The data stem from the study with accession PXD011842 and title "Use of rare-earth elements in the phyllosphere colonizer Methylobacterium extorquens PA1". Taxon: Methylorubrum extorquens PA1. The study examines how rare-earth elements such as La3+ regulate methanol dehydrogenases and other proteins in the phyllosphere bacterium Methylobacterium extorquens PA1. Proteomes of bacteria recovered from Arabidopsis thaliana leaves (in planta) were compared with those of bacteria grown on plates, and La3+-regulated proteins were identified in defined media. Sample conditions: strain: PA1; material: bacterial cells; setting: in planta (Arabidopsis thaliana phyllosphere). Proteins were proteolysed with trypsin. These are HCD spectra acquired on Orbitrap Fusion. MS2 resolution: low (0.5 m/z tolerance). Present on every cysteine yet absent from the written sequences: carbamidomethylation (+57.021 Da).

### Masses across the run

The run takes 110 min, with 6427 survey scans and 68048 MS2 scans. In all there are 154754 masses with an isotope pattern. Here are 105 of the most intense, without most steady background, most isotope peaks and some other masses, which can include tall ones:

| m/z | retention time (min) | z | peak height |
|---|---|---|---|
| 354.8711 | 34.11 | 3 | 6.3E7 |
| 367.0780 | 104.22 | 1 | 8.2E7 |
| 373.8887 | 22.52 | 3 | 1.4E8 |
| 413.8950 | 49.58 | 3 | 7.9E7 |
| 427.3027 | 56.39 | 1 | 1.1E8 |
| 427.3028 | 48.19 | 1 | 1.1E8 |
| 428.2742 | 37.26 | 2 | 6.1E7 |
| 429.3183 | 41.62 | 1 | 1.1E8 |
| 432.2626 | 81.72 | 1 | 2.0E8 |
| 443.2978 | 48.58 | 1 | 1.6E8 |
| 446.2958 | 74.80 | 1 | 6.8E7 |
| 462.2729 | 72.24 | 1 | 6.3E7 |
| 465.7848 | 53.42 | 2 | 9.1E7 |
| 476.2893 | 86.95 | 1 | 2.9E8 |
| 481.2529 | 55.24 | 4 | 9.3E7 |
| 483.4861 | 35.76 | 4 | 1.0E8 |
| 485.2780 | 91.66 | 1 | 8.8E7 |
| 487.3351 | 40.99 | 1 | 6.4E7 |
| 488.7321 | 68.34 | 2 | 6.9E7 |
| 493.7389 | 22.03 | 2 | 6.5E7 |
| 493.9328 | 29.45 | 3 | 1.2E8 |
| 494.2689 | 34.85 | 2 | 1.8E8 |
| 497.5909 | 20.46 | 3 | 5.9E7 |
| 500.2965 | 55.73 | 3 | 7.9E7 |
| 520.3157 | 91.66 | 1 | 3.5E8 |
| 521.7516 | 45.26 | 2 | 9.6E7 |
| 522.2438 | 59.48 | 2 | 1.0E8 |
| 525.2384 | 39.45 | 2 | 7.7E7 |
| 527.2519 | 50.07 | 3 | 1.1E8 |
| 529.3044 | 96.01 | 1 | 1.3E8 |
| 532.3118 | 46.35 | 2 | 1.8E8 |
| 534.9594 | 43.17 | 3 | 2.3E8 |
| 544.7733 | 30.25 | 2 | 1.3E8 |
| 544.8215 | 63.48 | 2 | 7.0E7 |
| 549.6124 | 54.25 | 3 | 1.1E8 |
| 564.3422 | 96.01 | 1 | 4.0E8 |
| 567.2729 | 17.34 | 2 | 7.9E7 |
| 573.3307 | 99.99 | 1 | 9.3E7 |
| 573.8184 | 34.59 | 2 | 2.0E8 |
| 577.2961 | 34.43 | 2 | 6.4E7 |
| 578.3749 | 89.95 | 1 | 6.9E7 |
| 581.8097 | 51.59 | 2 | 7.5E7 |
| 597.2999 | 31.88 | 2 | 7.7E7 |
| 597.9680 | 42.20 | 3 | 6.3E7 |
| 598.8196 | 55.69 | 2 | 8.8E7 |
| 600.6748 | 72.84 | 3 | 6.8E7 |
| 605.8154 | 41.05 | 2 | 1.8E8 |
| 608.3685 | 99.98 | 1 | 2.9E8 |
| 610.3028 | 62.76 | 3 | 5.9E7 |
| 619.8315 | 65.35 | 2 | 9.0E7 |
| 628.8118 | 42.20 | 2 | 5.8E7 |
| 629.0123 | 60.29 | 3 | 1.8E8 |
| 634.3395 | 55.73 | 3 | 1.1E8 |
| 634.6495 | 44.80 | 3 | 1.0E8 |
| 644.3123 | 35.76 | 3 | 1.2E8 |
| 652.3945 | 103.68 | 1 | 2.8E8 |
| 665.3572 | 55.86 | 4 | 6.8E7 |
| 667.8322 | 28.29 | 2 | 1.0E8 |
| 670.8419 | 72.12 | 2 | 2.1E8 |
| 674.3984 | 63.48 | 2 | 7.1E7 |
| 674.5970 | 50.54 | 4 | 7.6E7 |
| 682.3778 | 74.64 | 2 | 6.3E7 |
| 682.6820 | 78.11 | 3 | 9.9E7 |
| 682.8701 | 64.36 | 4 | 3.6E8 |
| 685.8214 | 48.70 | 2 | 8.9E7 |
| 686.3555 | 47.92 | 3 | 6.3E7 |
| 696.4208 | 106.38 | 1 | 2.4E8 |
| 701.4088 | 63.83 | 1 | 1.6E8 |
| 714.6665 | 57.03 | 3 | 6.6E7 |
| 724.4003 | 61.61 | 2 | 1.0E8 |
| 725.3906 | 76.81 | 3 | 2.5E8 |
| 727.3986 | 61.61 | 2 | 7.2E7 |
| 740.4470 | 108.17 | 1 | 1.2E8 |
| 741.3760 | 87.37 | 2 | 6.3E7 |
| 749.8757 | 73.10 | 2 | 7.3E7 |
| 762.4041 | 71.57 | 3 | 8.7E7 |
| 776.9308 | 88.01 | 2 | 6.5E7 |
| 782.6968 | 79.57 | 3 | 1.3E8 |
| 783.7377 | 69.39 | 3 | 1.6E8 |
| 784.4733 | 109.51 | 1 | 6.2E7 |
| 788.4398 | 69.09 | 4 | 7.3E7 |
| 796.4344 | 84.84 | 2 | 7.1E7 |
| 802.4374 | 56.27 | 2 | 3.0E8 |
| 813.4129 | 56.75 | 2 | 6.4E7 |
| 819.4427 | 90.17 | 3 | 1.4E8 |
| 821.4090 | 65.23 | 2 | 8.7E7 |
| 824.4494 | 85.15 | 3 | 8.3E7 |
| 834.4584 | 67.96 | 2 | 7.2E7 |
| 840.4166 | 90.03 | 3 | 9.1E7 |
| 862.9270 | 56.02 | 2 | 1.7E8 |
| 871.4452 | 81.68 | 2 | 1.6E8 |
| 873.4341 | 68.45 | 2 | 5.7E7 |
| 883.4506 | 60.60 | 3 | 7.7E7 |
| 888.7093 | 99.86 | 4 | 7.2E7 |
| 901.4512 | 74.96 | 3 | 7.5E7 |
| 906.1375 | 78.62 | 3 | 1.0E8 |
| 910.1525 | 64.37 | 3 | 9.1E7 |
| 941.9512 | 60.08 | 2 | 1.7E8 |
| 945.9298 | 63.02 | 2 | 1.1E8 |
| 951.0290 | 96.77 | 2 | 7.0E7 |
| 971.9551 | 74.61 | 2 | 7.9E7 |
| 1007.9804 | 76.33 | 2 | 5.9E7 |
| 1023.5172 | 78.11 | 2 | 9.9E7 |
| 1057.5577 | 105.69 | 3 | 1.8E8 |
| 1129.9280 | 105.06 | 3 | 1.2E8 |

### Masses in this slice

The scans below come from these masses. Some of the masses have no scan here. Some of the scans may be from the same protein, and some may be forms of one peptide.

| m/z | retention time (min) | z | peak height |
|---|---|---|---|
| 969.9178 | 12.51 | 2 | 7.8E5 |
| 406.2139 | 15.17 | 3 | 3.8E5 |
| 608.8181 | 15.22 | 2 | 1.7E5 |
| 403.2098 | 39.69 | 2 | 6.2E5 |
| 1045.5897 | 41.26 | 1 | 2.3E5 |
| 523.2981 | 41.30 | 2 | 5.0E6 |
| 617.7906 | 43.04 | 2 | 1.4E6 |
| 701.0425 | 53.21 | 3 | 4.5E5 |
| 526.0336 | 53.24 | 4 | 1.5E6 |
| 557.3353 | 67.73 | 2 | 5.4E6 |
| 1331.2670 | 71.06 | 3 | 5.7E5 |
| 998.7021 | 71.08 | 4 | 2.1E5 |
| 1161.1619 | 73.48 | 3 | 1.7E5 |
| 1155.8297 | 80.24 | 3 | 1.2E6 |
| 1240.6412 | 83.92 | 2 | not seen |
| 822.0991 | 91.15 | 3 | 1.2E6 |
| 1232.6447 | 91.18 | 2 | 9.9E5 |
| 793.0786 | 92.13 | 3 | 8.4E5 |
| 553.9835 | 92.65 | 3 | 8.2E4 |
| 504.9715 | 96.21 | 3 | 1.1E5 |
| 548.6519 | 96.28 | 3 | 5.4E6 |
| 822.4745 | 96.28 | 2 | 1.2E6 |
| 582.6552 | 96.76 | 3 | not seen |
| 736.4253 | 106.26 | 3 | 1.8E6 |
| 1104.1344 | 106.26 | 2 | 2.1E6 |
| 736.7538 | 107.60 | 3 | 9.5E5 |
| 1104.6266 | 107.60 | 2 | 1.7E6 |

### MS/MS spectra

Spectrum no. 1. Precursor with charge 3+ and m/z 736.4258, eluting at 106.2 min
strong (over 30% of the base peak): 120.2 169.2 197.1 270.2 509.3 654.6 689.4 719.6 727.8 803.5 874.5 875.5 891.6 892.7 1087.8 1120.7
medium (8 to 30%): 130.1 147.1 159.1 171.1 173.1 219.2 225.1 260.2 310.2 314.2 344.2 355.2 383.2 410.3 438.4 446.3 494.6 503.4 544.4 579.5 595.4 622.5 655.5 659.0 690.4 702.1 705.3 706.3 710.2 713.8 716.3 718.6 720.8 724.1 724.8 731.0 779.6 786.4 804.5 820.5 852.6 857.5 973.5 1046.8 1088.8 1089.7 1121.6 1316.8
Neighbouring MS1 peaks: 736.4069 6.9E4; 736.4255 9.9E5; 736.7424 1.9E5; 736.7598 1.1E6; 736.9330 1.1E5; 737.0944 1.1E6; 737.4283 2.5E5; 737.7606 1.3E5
Ion assignments: 147.1 y1 +K | 260.2 y2 +L | 446.3 y3 +W | 503.4 y4 +G | 689.4 y6 +GE | 803.5 y7 +N | 874.5 y8 +A | 973.5 y9 +V | 1120.7 y10 +F | 1316.8 y12 +PV | 659.0 y12 2+ | 171.1 b2 +IG | 270.2 b3 +V | 383.2 b4 +I | 579.5 b6 +PV | 820.5 b9 +IGA | 891.6 b10 +A | 1087.8 b12 +PV | 544.4 b12 2+ | 786.4 y7-NH3 | 779.6 b17-H2O 2+ | 120.2 imm(F) | 159.1 imm(W) | 690.4 y6 isotope | 804.5 y7 isotope | 875.5 y8 isotope | 1088.8 b12 isotope | 1121.6 y10 isotope
Hits:
* IGVIPVIGAAPVFVANGEGWLK 0.99
Protein: ABC-type nitrate/sulfonate/bicarbonate transport systems periplasmic components-like protein (Mchl_4846, B7KSE4, Methylorubrum extorquens)

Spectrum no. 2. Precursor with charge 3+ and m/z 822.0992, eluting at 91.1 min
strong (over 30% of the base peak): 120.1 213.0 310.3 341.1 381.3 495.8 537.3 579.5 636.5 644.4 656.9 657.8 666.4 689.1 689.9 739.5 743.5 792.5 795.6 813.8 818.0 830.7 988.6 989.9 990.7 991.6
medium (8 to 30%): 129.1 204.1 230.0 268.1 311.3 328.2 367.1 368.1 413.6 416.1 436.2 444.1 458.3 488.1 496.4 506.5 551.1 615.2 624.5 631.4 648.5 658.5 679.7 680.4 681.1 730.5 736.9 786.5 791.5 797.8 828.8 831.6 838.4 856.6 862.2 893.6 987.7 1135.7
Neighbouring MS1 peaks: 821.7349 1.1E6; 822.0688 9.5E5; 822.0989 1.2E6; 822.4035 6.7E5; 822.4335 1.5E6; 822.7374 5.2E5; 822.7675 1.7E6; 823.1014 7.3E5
Ion assignments: 204.1 y2 +GK | 367.1 y3 +Y | 537.3 y5 +AV | 636.5 y6 +V | 893.6 y9 +GTV | 990.7 y10 +P | 739.5 y14 2+ | 328.2 b3 +ITL | 856.6 b9 | 987.7 b10 +M | 786.5 b15 2+ | 129.1 y1-H2O | 730.5 y14-H2O 2+ | 310.3 b3-H2O | 120.1 imm(F)
Hits:
* ITLIATGGEMFPDQPGTVVAVYGK 0.90
Protein: ABC-type nitrate/sulfonate/bicarbonate transport systems periplasmic components-like protein (Mchl_4846, B7KSE4, Methylorubrum extorquens)

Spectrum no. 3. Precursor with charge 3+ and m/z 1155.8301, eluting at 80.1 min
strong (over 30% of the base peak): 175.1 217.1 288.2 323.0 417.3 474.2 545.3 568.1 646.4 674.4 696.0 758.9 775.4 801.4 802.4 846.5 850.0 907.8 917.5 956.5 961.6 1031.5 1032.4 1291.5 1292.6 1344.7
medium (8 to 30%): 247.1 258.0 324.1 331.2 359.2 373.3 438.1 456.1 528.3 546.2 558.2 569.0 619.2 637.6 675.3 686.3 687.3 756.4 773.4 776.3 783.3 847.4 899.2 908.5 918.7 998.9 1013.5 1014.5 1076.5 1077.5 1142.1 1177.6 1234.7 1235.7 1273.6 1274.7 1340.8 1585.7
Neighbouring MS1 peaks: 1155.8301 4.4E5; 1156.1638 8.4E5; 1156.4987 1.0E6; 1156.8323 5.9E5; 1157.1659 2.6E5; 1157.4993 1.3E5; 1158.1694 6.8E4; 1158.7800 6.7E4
Ion assignments: 175.1 y1 +R | 288.2 y2 +I | 417.3 y3 +E | 545.3 y4 +Q | 674.4 y5 +E | 775.4 y6 +T | 846.5 y7 +A | 961.6 y8 +D | 1076.5 y9 +D | 1177.6 y10 +T | 1234.7 y11 +G | 1291.5 y12 +G | 646.4 y12 2+ | 696.0 y13 2+ +V | 258.0 b3 +EGA | 359.2 b4 +T | 474.2 b5 +D | 686.3 b7 +PD | 773.4 b8 +S | 917.5 b10 +GS | 1031.5 b11 +N | 1344.7 b14 +PTD | 758.9 b16 2+ +DG | 528.3 y4-NH3 | 1273.6 y12-H2O | 1585.7 b17-H2O | 850.0 b18-H2O 2+ | 331.2 a4 | 546.2 y4 isotope | 776.3 y6 isotope | 847.4 y7 isotope | 1032.4 b11 isotope | 1077.5 y9 isotope | 1292.6 y12 isotope
Hits:
* EGATDPDSGSNPTDDGSIDMLVGGTDDATEQEIR 0.99
Protein: DUF3775 domain-containing protein (BK022_18110, A0A1S1P395, Methylorubrum extorquens)

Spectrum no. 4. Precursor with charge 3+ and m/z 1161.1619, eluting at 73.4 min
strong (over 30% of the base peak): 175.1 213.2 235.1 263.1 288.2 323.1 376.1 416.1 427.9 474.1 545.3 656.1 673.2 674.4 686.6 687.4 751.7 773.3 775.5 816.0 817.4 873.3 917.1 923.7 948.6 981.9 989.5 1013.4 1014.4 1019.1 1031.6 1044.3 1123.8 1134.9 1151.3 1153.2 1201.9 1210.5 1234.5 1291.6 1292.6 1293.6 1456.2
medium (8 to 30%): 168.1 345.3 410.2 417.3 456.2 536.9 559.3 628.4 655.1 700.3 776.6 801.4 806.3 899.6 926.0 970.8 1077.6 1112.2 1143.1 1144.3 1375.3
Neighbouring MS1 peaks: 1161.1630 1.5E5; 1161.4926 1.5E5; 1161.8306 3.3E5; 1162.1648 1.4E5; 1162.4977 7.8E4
Compared with scan 3, the neutral mass is about 16.00 Da heavier. The peaks in common include that scan's y1, y2, y3, y4, y5, y6, y11 and y12.
Ion assignments: 175.1 y1 +R | 288.2 y2 +I | 417.3 y3 +E | 545.3 y4 +Q | 674.4 y5 +E | 775.5 y6 +T | 1234.5 y11 | 1291.6 y12 +G | 1456.2 y28 2+ | 474.1 b5 | 773.3 b8 +PDS | 1153.2 b24 2+ | 456.2 b5-H2O | 1013.4 b11-H2O | 1014.4 b11-NH3 | 776.6 y6 isotope | 1292.6 y12 isotope
Hits:
* EGATDPDSGSNPTDDGSIDM[+15.9949]LVGGTDDATEQEIR 0.90
Protein: DUF3775 domain-containing protein (BK022_18110, A0A1S1P395, Methylorubrum extorquens)

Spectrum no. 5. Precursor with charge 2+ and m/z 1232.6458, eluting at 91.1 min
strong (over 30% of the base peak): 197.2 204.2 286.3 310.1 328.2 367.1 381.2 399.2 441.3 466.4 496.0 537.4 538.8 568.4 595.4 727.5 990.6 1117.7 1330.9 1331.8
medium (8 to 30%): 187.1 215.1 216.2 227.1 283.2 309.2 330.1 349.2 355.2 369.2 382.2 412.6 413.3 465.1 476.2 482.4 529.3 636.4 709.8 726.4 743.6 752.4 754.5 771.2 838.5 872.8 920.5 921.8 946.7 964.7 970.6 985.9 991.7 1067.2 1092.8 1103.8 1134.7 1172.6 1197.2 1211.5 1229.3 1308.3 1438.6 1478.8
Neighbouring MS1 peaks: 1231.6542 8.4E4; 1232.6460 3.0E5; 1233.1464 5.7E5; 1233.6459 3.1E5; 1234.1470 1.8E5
Same neutral mass as scan 2, in a different charge state and at about the same time. Shared peaks include that scan's b3, y2, y3, y5, y6 and y10.
Ion assignments: 204.2 y2 +GK | 367.1 y3 +Y | 466.4 y4 +V | 537.4 y5 +A | 636.4 y6 +V | 990.6 y10 | 1330.9 y13 +PDQ | 215.1 b2 +IT | 328.2 b3 +L | 441.3 b4 +I | 727.5 b8 | 1134.7 b11 +EMF | 349.2 y3-H2O | 197.2 b2-H2O | 310.1 b3-H2O | 595.4 b6-H2O | 838.5 b9-H2O | 413.3 a4 | 187.1 a2 or y2-NH3 | 991.7 y10 isotope | 1331.8 y13 isotope
Hits:
* ITLIATGGEMFPDQPGTVVAVYGK 0.90
Protein: ABC-type nitrate/sulfonate/bicarbonate transport systems periplasmic components-like protein (Mchl_4846, B7KSE4, Methylorubrum extorquens)

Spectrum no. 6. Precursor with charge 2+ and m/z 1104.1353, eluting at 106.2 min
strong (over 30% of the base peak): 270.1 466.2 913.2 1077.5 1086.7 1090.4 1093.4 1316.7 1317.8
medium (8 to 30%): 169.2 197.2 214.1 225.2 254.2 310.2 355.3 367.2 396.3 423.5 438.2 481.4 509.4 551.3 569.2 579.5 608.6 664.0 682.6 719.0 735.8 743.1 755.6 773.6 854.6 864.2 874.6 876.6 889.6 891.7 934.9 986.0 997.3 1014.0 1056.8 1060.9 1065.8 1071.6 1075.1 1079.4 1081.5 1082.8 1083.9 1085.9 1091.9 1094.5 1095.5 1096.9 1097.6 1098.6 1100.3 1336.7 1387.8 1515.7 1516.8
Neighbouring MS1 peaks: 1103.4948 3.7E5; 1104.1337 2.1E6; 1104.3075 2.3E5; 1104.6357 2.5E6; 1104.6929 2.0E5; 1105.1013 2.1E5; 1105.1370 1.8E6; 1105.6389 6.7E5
Same neutral mass as scan 1, in a different charge state and at about the same time. Shared peaks include scan 1's b3, b6, b10, y8 and y12.
Ion assignments: 874.6 y8 | 1316.7 y12 | 1387.8 y13 +A | 1515.7 y15 +GA | 913.2 y18 2+ +PVI | 270.1 b3 +IGV | 579.5 b6 +IPV | 891.7 b10 | 355.3 a4 | 551.3 a6 | 1317.8 y12 isotope | 1516.8 y15 isotope
Hits:
* IGVIPVIGAAPVFVANGEGWLK 0.90
Protein: ABC-type nitrate/sulfonate/bicarbonate transport systems periplasmic components-like protein (Mchl_4846, B7KSE4, Methylorubrum extorquens)

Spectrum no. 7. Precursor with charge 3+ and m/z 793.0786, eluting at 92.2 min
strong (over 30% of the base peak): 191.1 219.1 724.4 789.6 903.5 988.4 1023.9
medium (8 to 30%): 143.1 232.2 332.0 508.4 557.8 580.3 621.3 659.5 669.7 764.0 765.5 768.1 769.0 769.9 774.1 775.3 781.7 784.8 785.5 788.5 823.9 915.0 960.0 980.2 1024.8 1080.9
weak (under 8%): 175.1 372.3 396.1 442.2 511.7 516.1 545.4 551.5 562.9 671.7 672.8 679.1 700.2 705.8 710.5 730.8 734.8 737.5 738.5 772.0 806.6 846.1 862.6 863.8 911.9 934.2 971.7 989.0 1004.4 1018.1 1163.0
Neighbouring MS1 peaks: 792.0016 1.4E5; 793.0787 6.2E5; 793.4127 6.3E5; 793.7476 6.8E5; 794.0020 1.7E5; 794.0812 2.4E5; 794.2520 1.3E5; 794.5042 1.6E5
Ion assignments: 175.1 y1 +R | 232.2 y2 +G | 508.4 y4 +YI | 621.3 y5 +L | 862.6 y8 +GAL | 659.5 y12 2+ | 724.4 y13 2+ +E | 781.7 y14 2+ +D | 846.1 y15 2+ +E | 960.0 y17 2+ +LN | 988.4 y18 2+ +G | 1023.9 y19 2+ +A | 219.1 b2 +SM | 332.0 b3 +I | 442.2 b5-H2O | 191.1 a2 | 788.5 y7-NH3 or a8
Hits:
* SMIAGLNEDERADLGALLYIGR 0.99
Protein: DUF3775 domain-containing protein (BK022_18110, A0A1S1P395, Methylorubrum extorquens)

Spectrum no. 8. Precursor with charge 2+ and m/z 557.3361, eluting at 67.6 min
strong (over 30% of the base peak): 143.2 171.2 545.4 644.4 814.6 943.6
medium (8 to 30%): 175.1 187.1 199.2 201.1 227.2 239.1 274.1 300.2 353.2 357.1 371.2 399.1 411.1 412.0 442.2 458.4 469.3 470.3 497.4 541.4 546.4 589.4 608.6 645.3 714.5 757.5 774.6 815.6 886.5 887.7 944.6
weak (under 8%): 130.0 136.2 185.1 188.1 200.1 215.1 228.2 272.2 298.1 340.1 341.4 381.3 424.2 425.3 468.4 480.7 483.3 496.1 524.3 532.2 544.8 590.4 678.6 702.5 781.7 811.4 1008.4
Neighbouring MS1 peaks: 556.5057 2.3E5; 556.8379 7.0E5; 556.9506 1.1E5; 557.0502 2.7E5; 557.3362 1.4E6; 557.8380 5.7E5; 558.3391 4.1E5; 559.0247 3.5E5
Ion assignments: 175.1 y1 +R | 274.1 y2 +V | 458.4 y4 +AL | 545.4 y5 +S | 644.4 y6 +V | 757.5 y7 +L | 814.6 y8 +G | 943.6 y9 +E | 171.2 b2 +AV | 300.2 b3 +E | 357.1 b4 +G | 143.2 a2 | 272.2 a3 | 442.2 a5 | 541.4 a6 | 546.4 y5 isotope | 645.3 y6 isotope | 815.6 y8 isotope | 944.6 y9 isotope
Hits:
* AVEGLVSALVR 0.99
Protein: ABC-type nitrate/sulfonate/bicarbonate transport systems periplasmic components-like protein (Mchl_4846, B7KSE4, Methylorubrum extorquens)

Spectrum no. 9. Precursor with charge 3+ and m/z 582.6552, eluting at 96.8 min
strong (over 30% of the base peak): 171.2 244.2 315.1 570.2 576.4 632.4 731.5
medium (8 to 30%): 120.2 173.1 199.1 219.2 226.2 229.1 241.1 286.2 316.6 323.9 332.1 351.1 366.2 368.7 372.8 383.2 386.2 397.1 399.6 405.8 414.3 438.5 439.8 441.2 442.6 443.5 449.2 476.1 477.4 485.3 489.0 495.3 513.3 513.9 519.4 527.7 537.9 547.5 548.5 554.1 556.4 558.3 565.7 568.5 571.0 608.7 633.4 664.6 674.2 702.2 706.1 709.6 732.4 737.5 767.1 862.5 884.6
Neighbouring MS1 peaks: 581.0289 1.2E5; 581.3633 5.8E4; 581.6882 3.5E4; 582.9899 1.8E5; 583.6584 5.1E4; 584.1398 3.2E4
Ion assignments: 244.2 y2 +PK | 315.1 y3 +A | 386.2 y4 +A | 485.3 y5 +V | 632.4 y6 +F | 731.5 y7 +V | 862.5 y8 +M | 199.1 b2 +VV | 513.3 b6 | 495.3 b6-H2O | 171.2 a2 | 120.2 imm(F) | 633.4 y6 isotope | 732.4 y7 isotope
Hits:
* VVAATAIEEMVFVAAPK 0.99
Protein: ABC-type nitrate/sulfonate/bicarbonate transport systems periplasmic components-like protein (Mchl_4846, B7KSE4, Methylorubrum extorquens)

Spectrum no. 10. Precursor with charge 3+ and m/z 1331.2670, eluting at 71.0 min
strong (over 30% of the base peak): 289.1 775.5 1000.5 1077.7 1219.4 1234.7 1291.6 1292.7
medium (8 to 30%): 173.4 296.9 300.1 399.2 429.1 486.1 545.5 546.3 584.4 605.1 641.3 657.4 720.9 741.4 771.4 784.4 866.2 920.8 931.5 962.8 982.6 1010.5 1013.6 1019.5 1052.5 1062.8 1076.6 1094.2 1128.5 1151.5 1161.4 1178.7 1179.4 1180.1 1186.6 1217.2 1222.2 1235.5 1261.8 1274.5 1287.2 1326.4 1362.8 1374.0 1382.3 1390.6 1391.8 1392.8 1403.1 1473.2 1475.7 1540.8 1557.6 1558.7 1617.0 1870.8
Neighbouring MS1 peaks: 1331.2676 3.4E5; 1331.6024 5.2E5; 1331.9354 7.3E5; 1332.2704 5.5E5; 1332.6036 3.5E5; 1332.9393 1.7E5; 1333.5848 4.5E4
Against scan 3, this peptide measures about 526.31 Da heavier. Recurring here: scan 3's y4, y6, y9, y11 and y12. Moved by the same mass: scan 3's b3 to 784.4 (b8 here), b5 to 1000.5 (b10 here), b11 to 1557.6 (b16 here), b14 to 1870.8 (b19 here).
Ion assignments: 545.5 y4 | 775.5 y6 +TE | 1076.6 y9 +DDA | 1234.7 y11 +GT | 1291.6 y12 +G | 1390.6 y13 +V | 300.1 b3 +AVE | 399.2 b4 +V | 784.4 b8 | 1000.5 b10 +TD | 1557.6 b16 | 1870.8 b19 +PTD | 1179.4 b24 2+ | 657.4 y5-NH3 | 1052.5 y20-H2O 2+ | 982.6 b10-H2O | 1235.5 y11 isotope | 1292.7 y12 isotope | 1558.7 b16 isotope
Hits:
* AVEVKEGATDPDSGSNPTDDGSIDMLVGGTDDATEQEIR 0.90
Protein: DUF3775 domain-containing protein (BK022_18110, A0A1S1P395, Methylorubrum extorquens)

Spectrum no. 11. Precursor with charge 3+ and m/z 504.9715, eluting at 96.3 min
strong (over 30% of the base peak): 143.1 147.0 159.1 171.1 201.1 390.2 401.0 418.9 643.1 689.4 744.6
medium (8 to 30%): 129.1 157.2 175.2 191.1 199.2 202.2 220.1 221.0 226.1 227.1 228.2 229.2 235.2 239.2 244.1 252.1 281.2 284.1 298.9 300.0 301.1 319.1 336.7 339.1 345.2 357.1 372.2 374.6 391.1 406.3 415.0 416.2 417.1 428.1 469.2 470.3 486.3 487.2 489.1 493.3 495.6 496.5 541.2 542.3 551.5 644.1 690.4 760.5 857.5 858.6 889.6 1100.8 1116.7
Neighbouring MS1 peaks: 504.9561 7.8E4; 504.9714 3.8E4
Ion assignments: 175.2 y1 +R | 401.0 y3 +IL | 744.6 y6 +TEI | 857.5 y7 +I | 493.3 y8 2+ +K | 1100.8 y9 +D | 643.1 y11 2+ +AL | 229.2 b2 +DI | 300.0 b3 +A | 201.1 a2 | 858.6 y7 isotope
Hits:
* DIALDKITEIILR 0.99
Protein: DUF3775 domain-containing protein (BK022_18110, A0A1S1P395, Methylorubrum extorquens)

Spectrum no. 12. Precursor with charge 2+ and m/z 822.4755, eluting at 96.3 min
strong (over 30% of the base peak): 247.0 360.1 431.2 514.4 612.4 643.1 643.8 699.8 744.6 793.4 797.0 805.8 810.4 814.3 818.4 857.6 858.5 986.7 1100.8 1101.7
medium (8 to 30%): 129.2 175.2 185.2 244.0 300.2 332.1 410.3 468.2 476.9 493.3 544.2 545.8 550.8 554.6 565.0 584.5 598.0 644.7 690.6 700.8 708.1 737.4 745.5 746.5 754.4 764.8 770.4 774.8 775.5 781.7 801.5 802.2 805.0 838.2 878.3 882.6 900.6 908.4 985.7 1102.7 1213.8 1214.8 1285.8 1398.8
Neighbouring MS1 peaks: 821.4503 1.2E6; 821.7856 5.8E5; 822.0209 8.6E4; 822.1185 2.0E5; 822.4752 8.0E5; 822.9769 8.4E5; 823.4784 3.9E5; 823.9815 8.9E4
Against scan 11, the neutral mass is about 131.04 Da heavier. Shared peaks include scan 11's y1, y6, y7, y9 and y11 2+. Moved by the same mass: that scan's b2 to 360.1 (b3 here), b3 to 431.2 (b4 here).
Ion assignments: 175.2 y1 +R | 514.4 y4 +IIL | 744.6 y6 +TE | 857.6 y7 +I | 985.7 y8 +K | 1100.8 y9 +D | 550.8 y9 2+ | 1213.8 y10 +L | 643.1 y11 2+ +A | 699.8 y12 2+ +I | 247.0 b2 +MD | 360.1 b3 +I | 431.2 b4 +A | 544.2 b5 +L | 900.6 b8 +DKI | 690.6 y12-H2O 2+ | 770.4 b7-NH3 | 332.1 a3 | 745.5 y6 isotope
Hits:
* MDIALDKITEIILR 0.99
Protein: DUF3775 domain-containing protein (BK022_18110, A0A1S1P395, Methylorubrum extorquens)

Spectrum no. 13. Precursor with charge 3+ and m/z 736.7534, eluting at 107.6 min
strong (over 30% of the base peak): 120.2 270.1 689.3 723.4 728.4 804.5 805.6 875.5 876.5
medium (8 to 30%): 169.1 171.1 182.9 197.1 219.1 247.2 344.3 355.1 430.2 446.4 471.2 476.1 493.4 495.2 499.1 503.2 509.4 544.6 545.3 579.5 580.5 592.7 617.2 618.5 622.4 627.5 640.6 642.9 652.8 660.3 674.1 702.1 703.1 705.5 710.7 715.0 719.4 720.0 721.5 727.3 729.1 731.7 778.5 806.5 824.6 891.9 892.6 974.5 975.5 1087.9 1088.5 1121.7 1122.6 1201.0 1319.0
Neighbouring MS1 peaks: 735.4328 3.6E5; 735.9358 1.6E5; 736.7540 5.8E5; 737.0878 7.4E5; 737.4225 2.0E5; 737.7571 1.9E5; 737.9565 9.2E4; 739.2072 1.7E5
Compared with scan 1, the neutral mass is about 0.98 Da heavier. Shared peaks include scan 1's b2, b3, b6, b12, b12 2+, y3, y4 and y6.
Ion assignments: 446.4 y3 +WLK | 503.2 y4 +G | 689.3 y6 +GE | 804.5 y7 +N[+0.9840] | 875.5 y8 +A | 974.5 y9 +V | 1121.7 y10 +F | 171.1 b2 +IG | 270.1 b3 +V | 579.5 b6 +IPV | 495.2 b11 2+ | 1087.9 b12 +V | 544.6 b12 2+ | 721.5 a8 or y14-H2O 2+ | 120.2 imm(F) | 975.5 y9 isotope | 1122.6 y10 isotope
Hits:
* IGVIPVIGAAPVFVAN[+0.9840]GEGWLK 0.99
Protein: ABC-type nitrate/sulfonate/bicarbonate transport systems periplasmic components-like protein (Mchl_4846, B7KSE4, Methylorubrum extorquens)

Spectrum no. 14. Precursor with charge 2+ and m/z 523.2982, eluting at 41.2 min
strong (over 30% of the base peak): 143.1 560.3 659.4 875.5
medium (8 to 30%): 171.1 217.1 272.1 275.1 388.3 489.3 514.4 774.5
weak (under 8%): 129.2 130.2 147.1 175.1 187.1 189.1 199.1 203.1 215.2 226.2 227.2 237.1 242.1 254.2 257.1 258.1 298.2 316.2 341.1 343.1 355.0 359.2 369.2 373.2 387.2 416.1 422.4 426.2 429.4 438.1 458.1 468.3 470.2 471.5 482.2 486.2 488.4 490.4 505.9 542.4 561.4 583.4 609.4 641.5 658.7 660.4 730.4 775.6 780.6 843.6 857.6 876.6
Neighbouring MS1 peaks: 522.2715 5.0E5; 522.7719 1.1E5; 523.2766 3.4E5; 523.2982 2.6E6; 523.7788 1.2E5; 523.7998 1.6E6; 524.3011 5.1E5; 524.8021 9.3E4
Ion assignments: 147.1 y1 +K | 275.1 y2 +Q | 388.3 y3 +I | 489.3 y4 +T | 560.3 y5 +A | 659.4 y6 +V | 774.5 y7 +D | 875.5 y8 +T | 171.1 b2 +GI | 272.1 b3 +T | 387.2 b4 +D | 257.1 y2-H2O | 542.4 y5-H2O | 641.5 y6-H2O | 254.2 b3-H2O | 369.2 b4-H2O | 468.3 b5-H2O | 143.1 a2 | 359.2 a4 | 514.4 precursor-H2O 2+ | 490.4 y4 isotope | 561.4 y5 isotope | 660.4 y6 isotope | 775.6 y7 isotope | 876.6 y8 isotope
Hits:
* GITDVATIQK 0.99
Protein: ABC-type nitrate/sulfonate/bicarbonate transport systems periplasmic components-like protein (Mchl_4846, B7KSE4, Methylorubrum extorquens)

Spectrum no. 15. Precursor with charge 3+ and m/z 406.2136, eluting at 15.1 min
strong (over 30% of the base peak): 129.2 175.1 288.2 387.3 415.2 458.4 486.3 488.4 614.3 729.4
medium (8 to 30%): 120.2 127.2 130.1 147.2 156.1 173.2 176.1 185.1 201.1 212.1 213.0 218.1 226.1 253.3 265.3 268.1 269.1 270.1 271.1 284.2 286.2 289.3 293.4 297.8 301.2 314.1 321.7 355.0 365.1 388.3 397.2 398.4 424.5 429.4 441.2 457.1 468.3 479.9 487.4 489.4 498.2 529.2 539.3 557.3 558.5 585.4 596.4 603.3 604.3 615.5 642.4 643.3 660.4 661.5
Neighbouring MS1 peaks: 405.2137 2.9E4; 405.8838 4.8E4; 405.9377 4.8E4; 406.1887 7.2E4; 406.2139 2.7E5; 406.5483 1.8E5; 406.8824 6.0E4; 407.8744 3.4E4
Ion assignments: 175.1 y1 +R | 288.2 y2 +I | 387.3 y3 +V | 488.4 y4 +T | 603.3 y5 +D | 660.4 y6 +G | 286.2 b2 +ER | 415.2 b3 +E | 486.3 b4 +A | 557.3 b5 +A | 614.3 b6 +G | 729.4 b7 +D | 365.1 b7 2+ | 397.2 b3-H2O | 468.3 b4-H2O | 388.3 y3 isotope | 487.4 b4 isotope | 489.4 y4 isotope | 558.5 b5 isotope | 604.3 y5 isotope | 615.5 b6 isotope | 661.5 y6 isotope
Hits:
* EREAAGDTVIR 0.99
Protein: DUF3775 domain-containing protein (BK022_18110, A0A1S1P395, Methylorubrum extorquens)

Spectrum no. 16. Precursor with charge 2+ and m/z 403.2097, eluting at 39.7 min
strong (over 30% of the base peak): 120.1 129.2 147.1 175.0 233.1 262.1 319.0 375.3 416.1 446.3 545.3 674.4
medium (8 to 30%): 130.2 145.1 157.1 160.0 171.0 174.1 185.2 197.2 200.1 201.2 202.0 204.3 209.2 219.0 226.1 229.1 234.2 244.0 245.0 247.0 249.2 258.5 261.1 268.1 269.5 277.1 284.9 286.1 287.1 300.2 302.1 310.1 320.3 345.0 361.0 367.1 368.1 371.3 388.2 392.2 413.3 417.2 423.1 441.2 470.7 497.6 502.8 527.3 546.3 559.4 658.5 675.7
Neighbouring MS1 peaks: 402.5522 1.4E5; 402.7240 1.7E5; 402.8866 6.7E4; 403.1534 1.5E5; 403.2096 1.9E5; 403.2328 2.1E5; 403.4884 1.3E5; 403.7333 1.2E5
Compared with scan 12, the neutral mass is about 838.53 Da lighter. The peaks in common include that scan's b2. Shifted by that mass: scan 12's y8 to 147.1 (y1 here), y9 to 262.1 (y2 here), y10 to 375.3 (y3 here).
Ion assignments: 147.1 y1 +K | 262.1 y2 +D | 375.3 y3 +L | 446.3 y4 +A | 559.4 y5 +I | 674.4 y6 +D | 247.0 b2 +MD | 129.2 y1-H2O | 229.1 b2-H2O | 219.0 a2
Hits:
* MDIALDK 0.99
Protein: DUF3775 domain-containing protein (BK022_18110, A0A1S1P395, Methylorubrum extorquens)

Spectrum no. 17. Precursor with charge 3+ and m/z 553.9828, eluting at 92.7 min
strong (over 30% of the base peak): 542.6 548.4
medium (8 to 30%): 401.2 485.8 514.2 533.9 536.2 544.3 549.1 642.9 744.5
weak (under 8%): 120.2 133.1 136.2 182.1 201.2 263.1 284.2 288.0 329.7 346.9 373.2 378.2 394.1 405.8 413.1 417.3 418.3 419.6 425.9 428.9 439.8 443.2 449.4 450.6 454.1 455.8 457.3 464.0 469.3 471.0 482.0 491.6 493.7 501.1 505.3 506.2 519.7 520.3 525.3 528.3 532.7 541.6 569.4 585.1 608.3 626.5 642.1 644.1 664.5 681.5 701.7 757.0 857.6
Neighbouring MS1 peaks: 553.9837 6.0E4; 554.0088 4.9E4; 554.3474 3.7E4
Relative to scan 12, the neutral mass is about 15.99 Da heavier. The peaks in common include that scan's y4, y6 and y11 2+. Shifted by that mass: scan 12's b2 to 263.1.
Ion assignments: 288.0 y2 +LR | 401.2 y3 +I | 514.2 y4 +I | 744.5 y6 +TE | 642.9 y11 2+ | 263.1 b2 +M[+15.9949]D
Hits:
* M[+15.9949]DIALDKITEIILR 0.99
Protein: DUF3775 domain-containing protein (BK022_18110, A0A1S1P395, Methylorubrum extorquens)

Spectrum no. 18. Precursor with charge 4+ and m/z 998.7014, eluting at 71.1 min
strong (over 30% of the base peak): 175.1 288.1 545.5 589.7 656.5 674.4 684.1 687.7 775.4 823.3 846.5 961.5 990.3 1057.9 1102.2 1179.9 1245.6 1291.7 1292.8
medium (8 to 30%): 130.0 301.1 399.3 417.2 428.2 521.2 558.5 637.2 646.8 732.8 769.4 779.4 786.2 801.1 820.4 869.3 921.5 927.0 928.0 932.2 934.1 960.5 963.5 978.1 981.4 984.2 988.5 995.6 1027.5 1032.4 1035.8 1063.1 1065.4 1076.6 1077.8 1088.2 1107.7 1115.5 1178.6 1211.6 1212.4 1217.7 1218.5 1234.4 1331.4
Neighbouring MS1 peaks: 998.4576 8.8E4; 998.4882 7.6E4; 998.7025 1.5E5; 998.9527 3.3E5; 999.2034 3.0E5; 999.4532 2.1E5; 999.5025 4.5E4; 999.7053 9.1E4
The same neutral mass as scan 10, at another charge and at about the same time. Shared peaks include scan 10's b4, y4, y6, y9, y11 and y12.
Ion assignments: 175.1 y1 +R | 288.1 y2 +I | 417.2 y3 +E | 545.5 y4 +Q | 674.4 y5 +E | 775.4 y6 +T | 846.5 y7 +A | 961.5 y8 +D | 1076.6 y9 +D | 1234.4 y11 +GT | 1291.7 y12 +G | 932.2 y17 2+ | 399.3 b4 | 656.5 b6 +KE | 1212.4 b12 | 779.4 b16 2+ | 1065.4 b22 2+ | 1179.9 b24 2+ +ID | 927.0 b19-H2O 2+ | 1292.8 y12 isotope
Hits:
* AVEVKEGATDPDSGSNPTDDGSIDMLVGGTDDATEQEIR 0.90
Protein: DUF3775 domain-containing protein (BK022_18110, A0A1S1P395, Methylorubrum extorquens)

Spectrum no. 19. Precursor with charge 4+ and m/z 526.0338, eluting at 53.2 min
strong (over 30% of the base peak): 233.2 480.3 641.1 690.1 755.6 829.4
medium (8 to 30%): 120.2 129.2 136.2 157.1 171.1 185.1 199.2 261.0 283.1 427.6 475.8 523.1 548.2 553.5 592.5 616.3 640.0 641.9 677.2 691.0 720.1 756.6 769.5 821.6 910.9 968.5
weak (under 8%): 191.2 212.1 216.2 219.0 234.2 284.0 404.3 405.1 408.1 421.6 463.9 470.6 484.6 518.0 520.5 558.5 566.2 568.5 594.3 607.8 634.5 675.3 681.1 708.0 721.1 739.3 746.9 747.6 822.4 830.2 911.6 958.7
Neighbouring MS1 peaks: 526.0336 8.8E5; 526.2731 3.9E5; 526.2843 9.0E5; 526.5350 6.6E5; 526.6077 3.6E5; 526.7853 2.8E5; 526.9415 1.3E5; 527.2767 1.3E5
Ion assignments: 968.5 y8 | 641.1 y11 2+ +PSK | 427.6 y11 3+ | 720.1 y13 2+ +SA | 480.3 y13 3+ | 755.6 y14 2+ +A | 910.9 y16 2+ +YF | 640.0 y17 3+ +P | 185.1 b2 +LA | 821.6 b8 | 129.2 y1-H2O | 404.3 y3-H2O | 157.1 a2 | 592.5 y10 2+ or b5 | 120.2 imm(F) | 136.2 imm(Y)
Hits:
* LAPYFASAPSKAEAFKQFK 0.90
Protein: ABC-type nitrate/sulfonate/bicarbonate transport systems periplasmic components-like protein (Mchl_4846, B7KSE4, Methylorubrum extorquens)

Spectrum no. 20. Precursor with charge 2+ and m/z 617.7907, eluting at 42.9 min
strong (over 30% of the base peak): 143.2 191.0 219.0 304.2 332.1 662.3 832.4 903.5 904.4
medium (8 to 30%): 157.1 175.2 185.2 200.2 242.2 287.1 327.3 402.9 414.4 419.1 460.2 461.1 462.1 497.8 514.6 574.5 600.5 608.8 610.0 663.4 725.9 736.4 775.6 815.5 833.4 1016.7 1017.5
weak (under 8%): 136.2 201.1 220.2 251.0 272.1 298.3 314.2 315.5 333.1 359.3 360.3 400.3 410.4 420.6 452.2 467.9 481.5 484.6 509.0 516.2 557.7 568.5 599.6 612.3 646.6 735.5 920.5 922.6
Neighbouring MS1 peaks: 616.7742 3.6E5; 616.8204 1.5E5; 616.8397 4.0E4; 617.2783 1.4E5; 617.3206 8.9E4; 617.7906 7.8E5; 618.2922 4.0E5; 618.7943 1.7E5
Against scan 7, this peptide measures about 1142.65 Da lighter. The peaks in common include that scan's b2, b3 and y1. Moved by the same mass, divided by the ion's charge: that scan's y19 2+ to 452.2 (y8 2+ here).
Ion assignments: 175.2 y1 +R | 419.1 y3 +DE | 662.3 y5 +NE | 775.6 y6 +L | 832.4 y7 +G | 903.5 y8 +A | 452.2 y8 2+ | 1016.7 y9 +I | 509.0 y9 2+ | 574.5 y10 2+ +M | 219.0 b2 +SM | 332.1 b3 +I | 460.2 b5 +AG | 157.1 y1-H2O | 287.1 y2-NH3 | 815.5 y7-NH3 | 314.2 b3-H2O | 191.0 a2 | 304.2 y2 or a3 | 608.8 precursor-H2O 2+ | 663.4 y5 isotope | 833.4 y7 isotope | 904.4 y8 isotope | 1017.5 y9 isotope
Hits:
* SMIAGLNEDER 0.99
Protein: DUF3775 domain-containing protein (BK022_18110, A0A1S1P395, Methylorubrum extorquens)

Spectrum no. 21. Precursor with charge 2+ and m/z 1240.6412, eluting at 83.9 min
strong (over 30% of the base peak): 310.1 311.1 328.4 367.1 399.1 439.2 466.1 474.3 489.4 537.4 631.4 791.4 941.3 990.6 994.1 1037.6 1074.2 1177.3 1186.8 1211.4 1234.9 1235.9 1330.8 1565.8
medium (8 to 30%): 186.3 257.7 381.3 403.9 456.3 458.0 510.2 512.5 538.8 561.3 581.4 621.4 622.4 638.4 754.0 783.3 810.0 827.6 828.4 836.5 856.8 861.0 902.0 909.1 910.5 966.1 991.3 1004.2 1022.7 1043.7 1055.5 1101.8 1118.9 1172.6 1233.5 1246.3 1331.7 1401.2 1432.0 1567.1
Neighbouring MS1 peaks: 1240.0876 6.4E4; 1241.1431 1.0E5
Against scan 5, this peptide measures about 15.99 Da heavier. Shared peaks include scan 5's b3, y3, y4, y5, y10 and y13.
Ion assignments: 367.1 y3 +YGK | 466.1 y4 +V | 537.4 y5 +A | 836.5 y8 +TVV | 990.6 y10 +PG | 1233.5 y12 +DQ | 1330.8 y13 +P | 328.4 b3 +ITL | 512.5 b5 +IA | 186.3 y2-H2O | 1101.8 y11-NH3 | 310.1 b3-H2O | 828.4 a9 | 1331.7 y13 isotope
Hits:
* ITLIATGGEM[+15.9949]FPDQPGTVVAVYGK 0.90
Protein: ABC-type nitrate/sulfonate/bicarbonate transport systems periplasmic components-like protein (Mchl_4846, B7KSE4, Methylorubrum extorquens)

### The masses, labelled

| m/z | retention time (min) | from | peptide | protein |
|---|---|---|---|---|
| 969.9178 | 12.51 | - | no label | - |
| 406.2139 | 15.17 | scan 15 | EREAAGDTVIR | DUF3775 domain-containing protein (A0A1S1P395) |
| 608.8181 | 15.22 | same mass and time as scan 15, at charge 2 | EREAAGDTVIR | DUF3775 domain-containing protein (A0A1S1P395) |
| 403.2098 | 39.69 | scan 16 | MDIALDK | DUF3775 domain-containing protein (A0A1S1P395) |
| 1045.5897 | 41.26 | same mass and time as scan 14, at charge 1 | GITDVATIQK | ABC-type nitrate/sulfonate/bicarbonate transport systems periplasmic components-like protein (B7KSE4) |
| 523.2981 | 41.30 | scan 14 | GITDVATIQK | ABC-type nitrate/sulfonate/bicarbonate transport systems periplasmic components-like protein (B7KSE4) |
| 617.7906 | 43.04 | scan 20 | SMIAGLNEDER | DUF3775 domain-containing protein (A0A1S1P395) |
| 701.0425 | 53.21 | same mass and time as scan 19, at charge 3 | LAPYFASAPSKAEAFKQFK | ABC-type nitrate/sulfonate/bicarbonate transport systems periplasmic components-like protein (B7KSE4) |
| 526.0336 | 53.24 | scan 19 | LAPYFASAPSKAEAFKQFK | ABC-type nitrate/sulfonate/bicarbonate transport systems periplasmic components-like protein (B7KSE4) |
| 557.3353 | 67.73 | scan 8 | AVEGLVSALVR | ABC-type nitrate/sulfonate/bicarbonate transport systems periplasmic components-like protein (B7KSE4) |
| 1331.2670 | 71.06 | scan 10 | AVEVKEGATDPDSGSNPTDDGSIDMLVGGTDDATEQEIR | DUF3775 domain-containing protein (A0A1S1P395) |
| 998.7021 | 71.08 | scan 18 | AVEVKEGATDPDSGSNPTDDGSIDMLVGGTDDATEQEIR | DUF3775 domain-containing protein (A0A1S1P395) |
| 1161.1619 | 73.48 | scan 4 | EGATDPDSGSNPTDDGSIDM[+15.9949]LVGGTDDATEQEIR | DUF3775 domain-containing protein (A0A1S1P395) |
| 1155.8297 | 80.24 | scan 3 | EGATDPDSGSNPTDDGSIDMLVGGTDDATEQEIR | DUF3775 domain-containing protein (A0A1S1P395) |
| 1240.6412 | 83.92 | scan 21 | ITLIATGGEM[+15.9949]FPDQPGTVVAVYGK | ABC-type nitrate/sulfonate/bicarbonate transport systems periplasmic components-like protein (B7KSE4) |
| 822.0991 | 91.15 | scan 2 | ITLIATGGEMFPDQPGTVVAVYGK | ABC-type nitrate/sulfonate/bicarbonate transport systems periplasmic components-like protein (B7KSE4) |
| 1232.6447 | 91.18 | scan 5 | ITLIATGGEMFPDQPGTVVAVYGK | ABC-type nitrate/sulfonate/bicarbonate transport systems periplasmic components-like protein (B7KSE4) |
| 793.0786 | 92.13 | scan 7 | SMIAGLNEDERADLGALLYIGR | DUF3775 domain-containing protein (A0A1S1P395) |
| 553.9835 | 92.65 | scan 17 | M[+15.9949]DIALDKITEIILR | DUF3775 domain-containing protein (A0A1S1P395) |
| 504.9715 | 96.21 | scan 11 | DIALDKITEIILR | DUF3775 domain-containing protein (A0A1S1P395) |
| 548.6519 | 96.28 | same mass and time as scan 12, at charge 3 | MDIALDKITEIILR | DUF3775 domain-containing protein (A0A1S1P395) |
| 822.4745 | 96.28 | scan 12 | MDIALDKITEIILR | DUF3775 domain-containing protein (A0A1S1P395) |
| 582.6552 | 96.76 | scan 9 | VVAATAIEEMVFVAAPK | ABC-type nitrate/sulfonate/bicarbonate transport systems periplasmic components-like protein (B7KSE4) |
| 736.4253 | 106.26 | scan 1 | IGVIPVIGAAPVFVANGEGWLK | ABC-type nitrate/sulfonate/bicarbonate transport systems periplasmic components-like protein (B7KSE4) |
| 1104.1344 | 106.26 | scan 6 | IGVIPVIGAAPVFVANGEGWLK | ABC-type nitrate/sulfonate/bicarbonate transport systems periplasmic components-like protein (B7KSE4) |
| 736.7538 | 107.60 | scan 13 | IGVIPVIGAAPVFVAN[+0.9840]GEGWLK | ABC-type nitrate/sulfonate/bicarbonate transport systems periplasmic components-like protein (B7KSE4) |
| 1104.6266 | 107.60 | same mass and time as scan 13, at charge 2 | IGVIPVIGAAPVFVAN[+0.9840]GEGWLK | ABC-type nitrate/sulfonate/bicarbonate transport systems periplasmic components-like protein (B7KSE4) |

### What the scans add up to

- Scans 1, 2, 5, 6, 8, 9, 13, 14, 19 and 21: 6 peptides of ABC-type nitrate/sulfonate/bicarbonate transport systems periplasmic components-like protein (Mchl_4846, B7KSE4, Methylorubrum extorquens). These scans cover residues 34-55, 103-138, 214-237, 245-255 and 278-287 of its 341 residues.
- Scans 3, 4, 7, 10, 11, 12, 15, 16, 17, 18 and 20: 8 peptides of DUF3775 domain-containing protein (BK022_18110, A0A1S1P395, Methylorubrum extorquens). These scans cover residues 1-14, 17-77 and 94-104 of its 132 residues.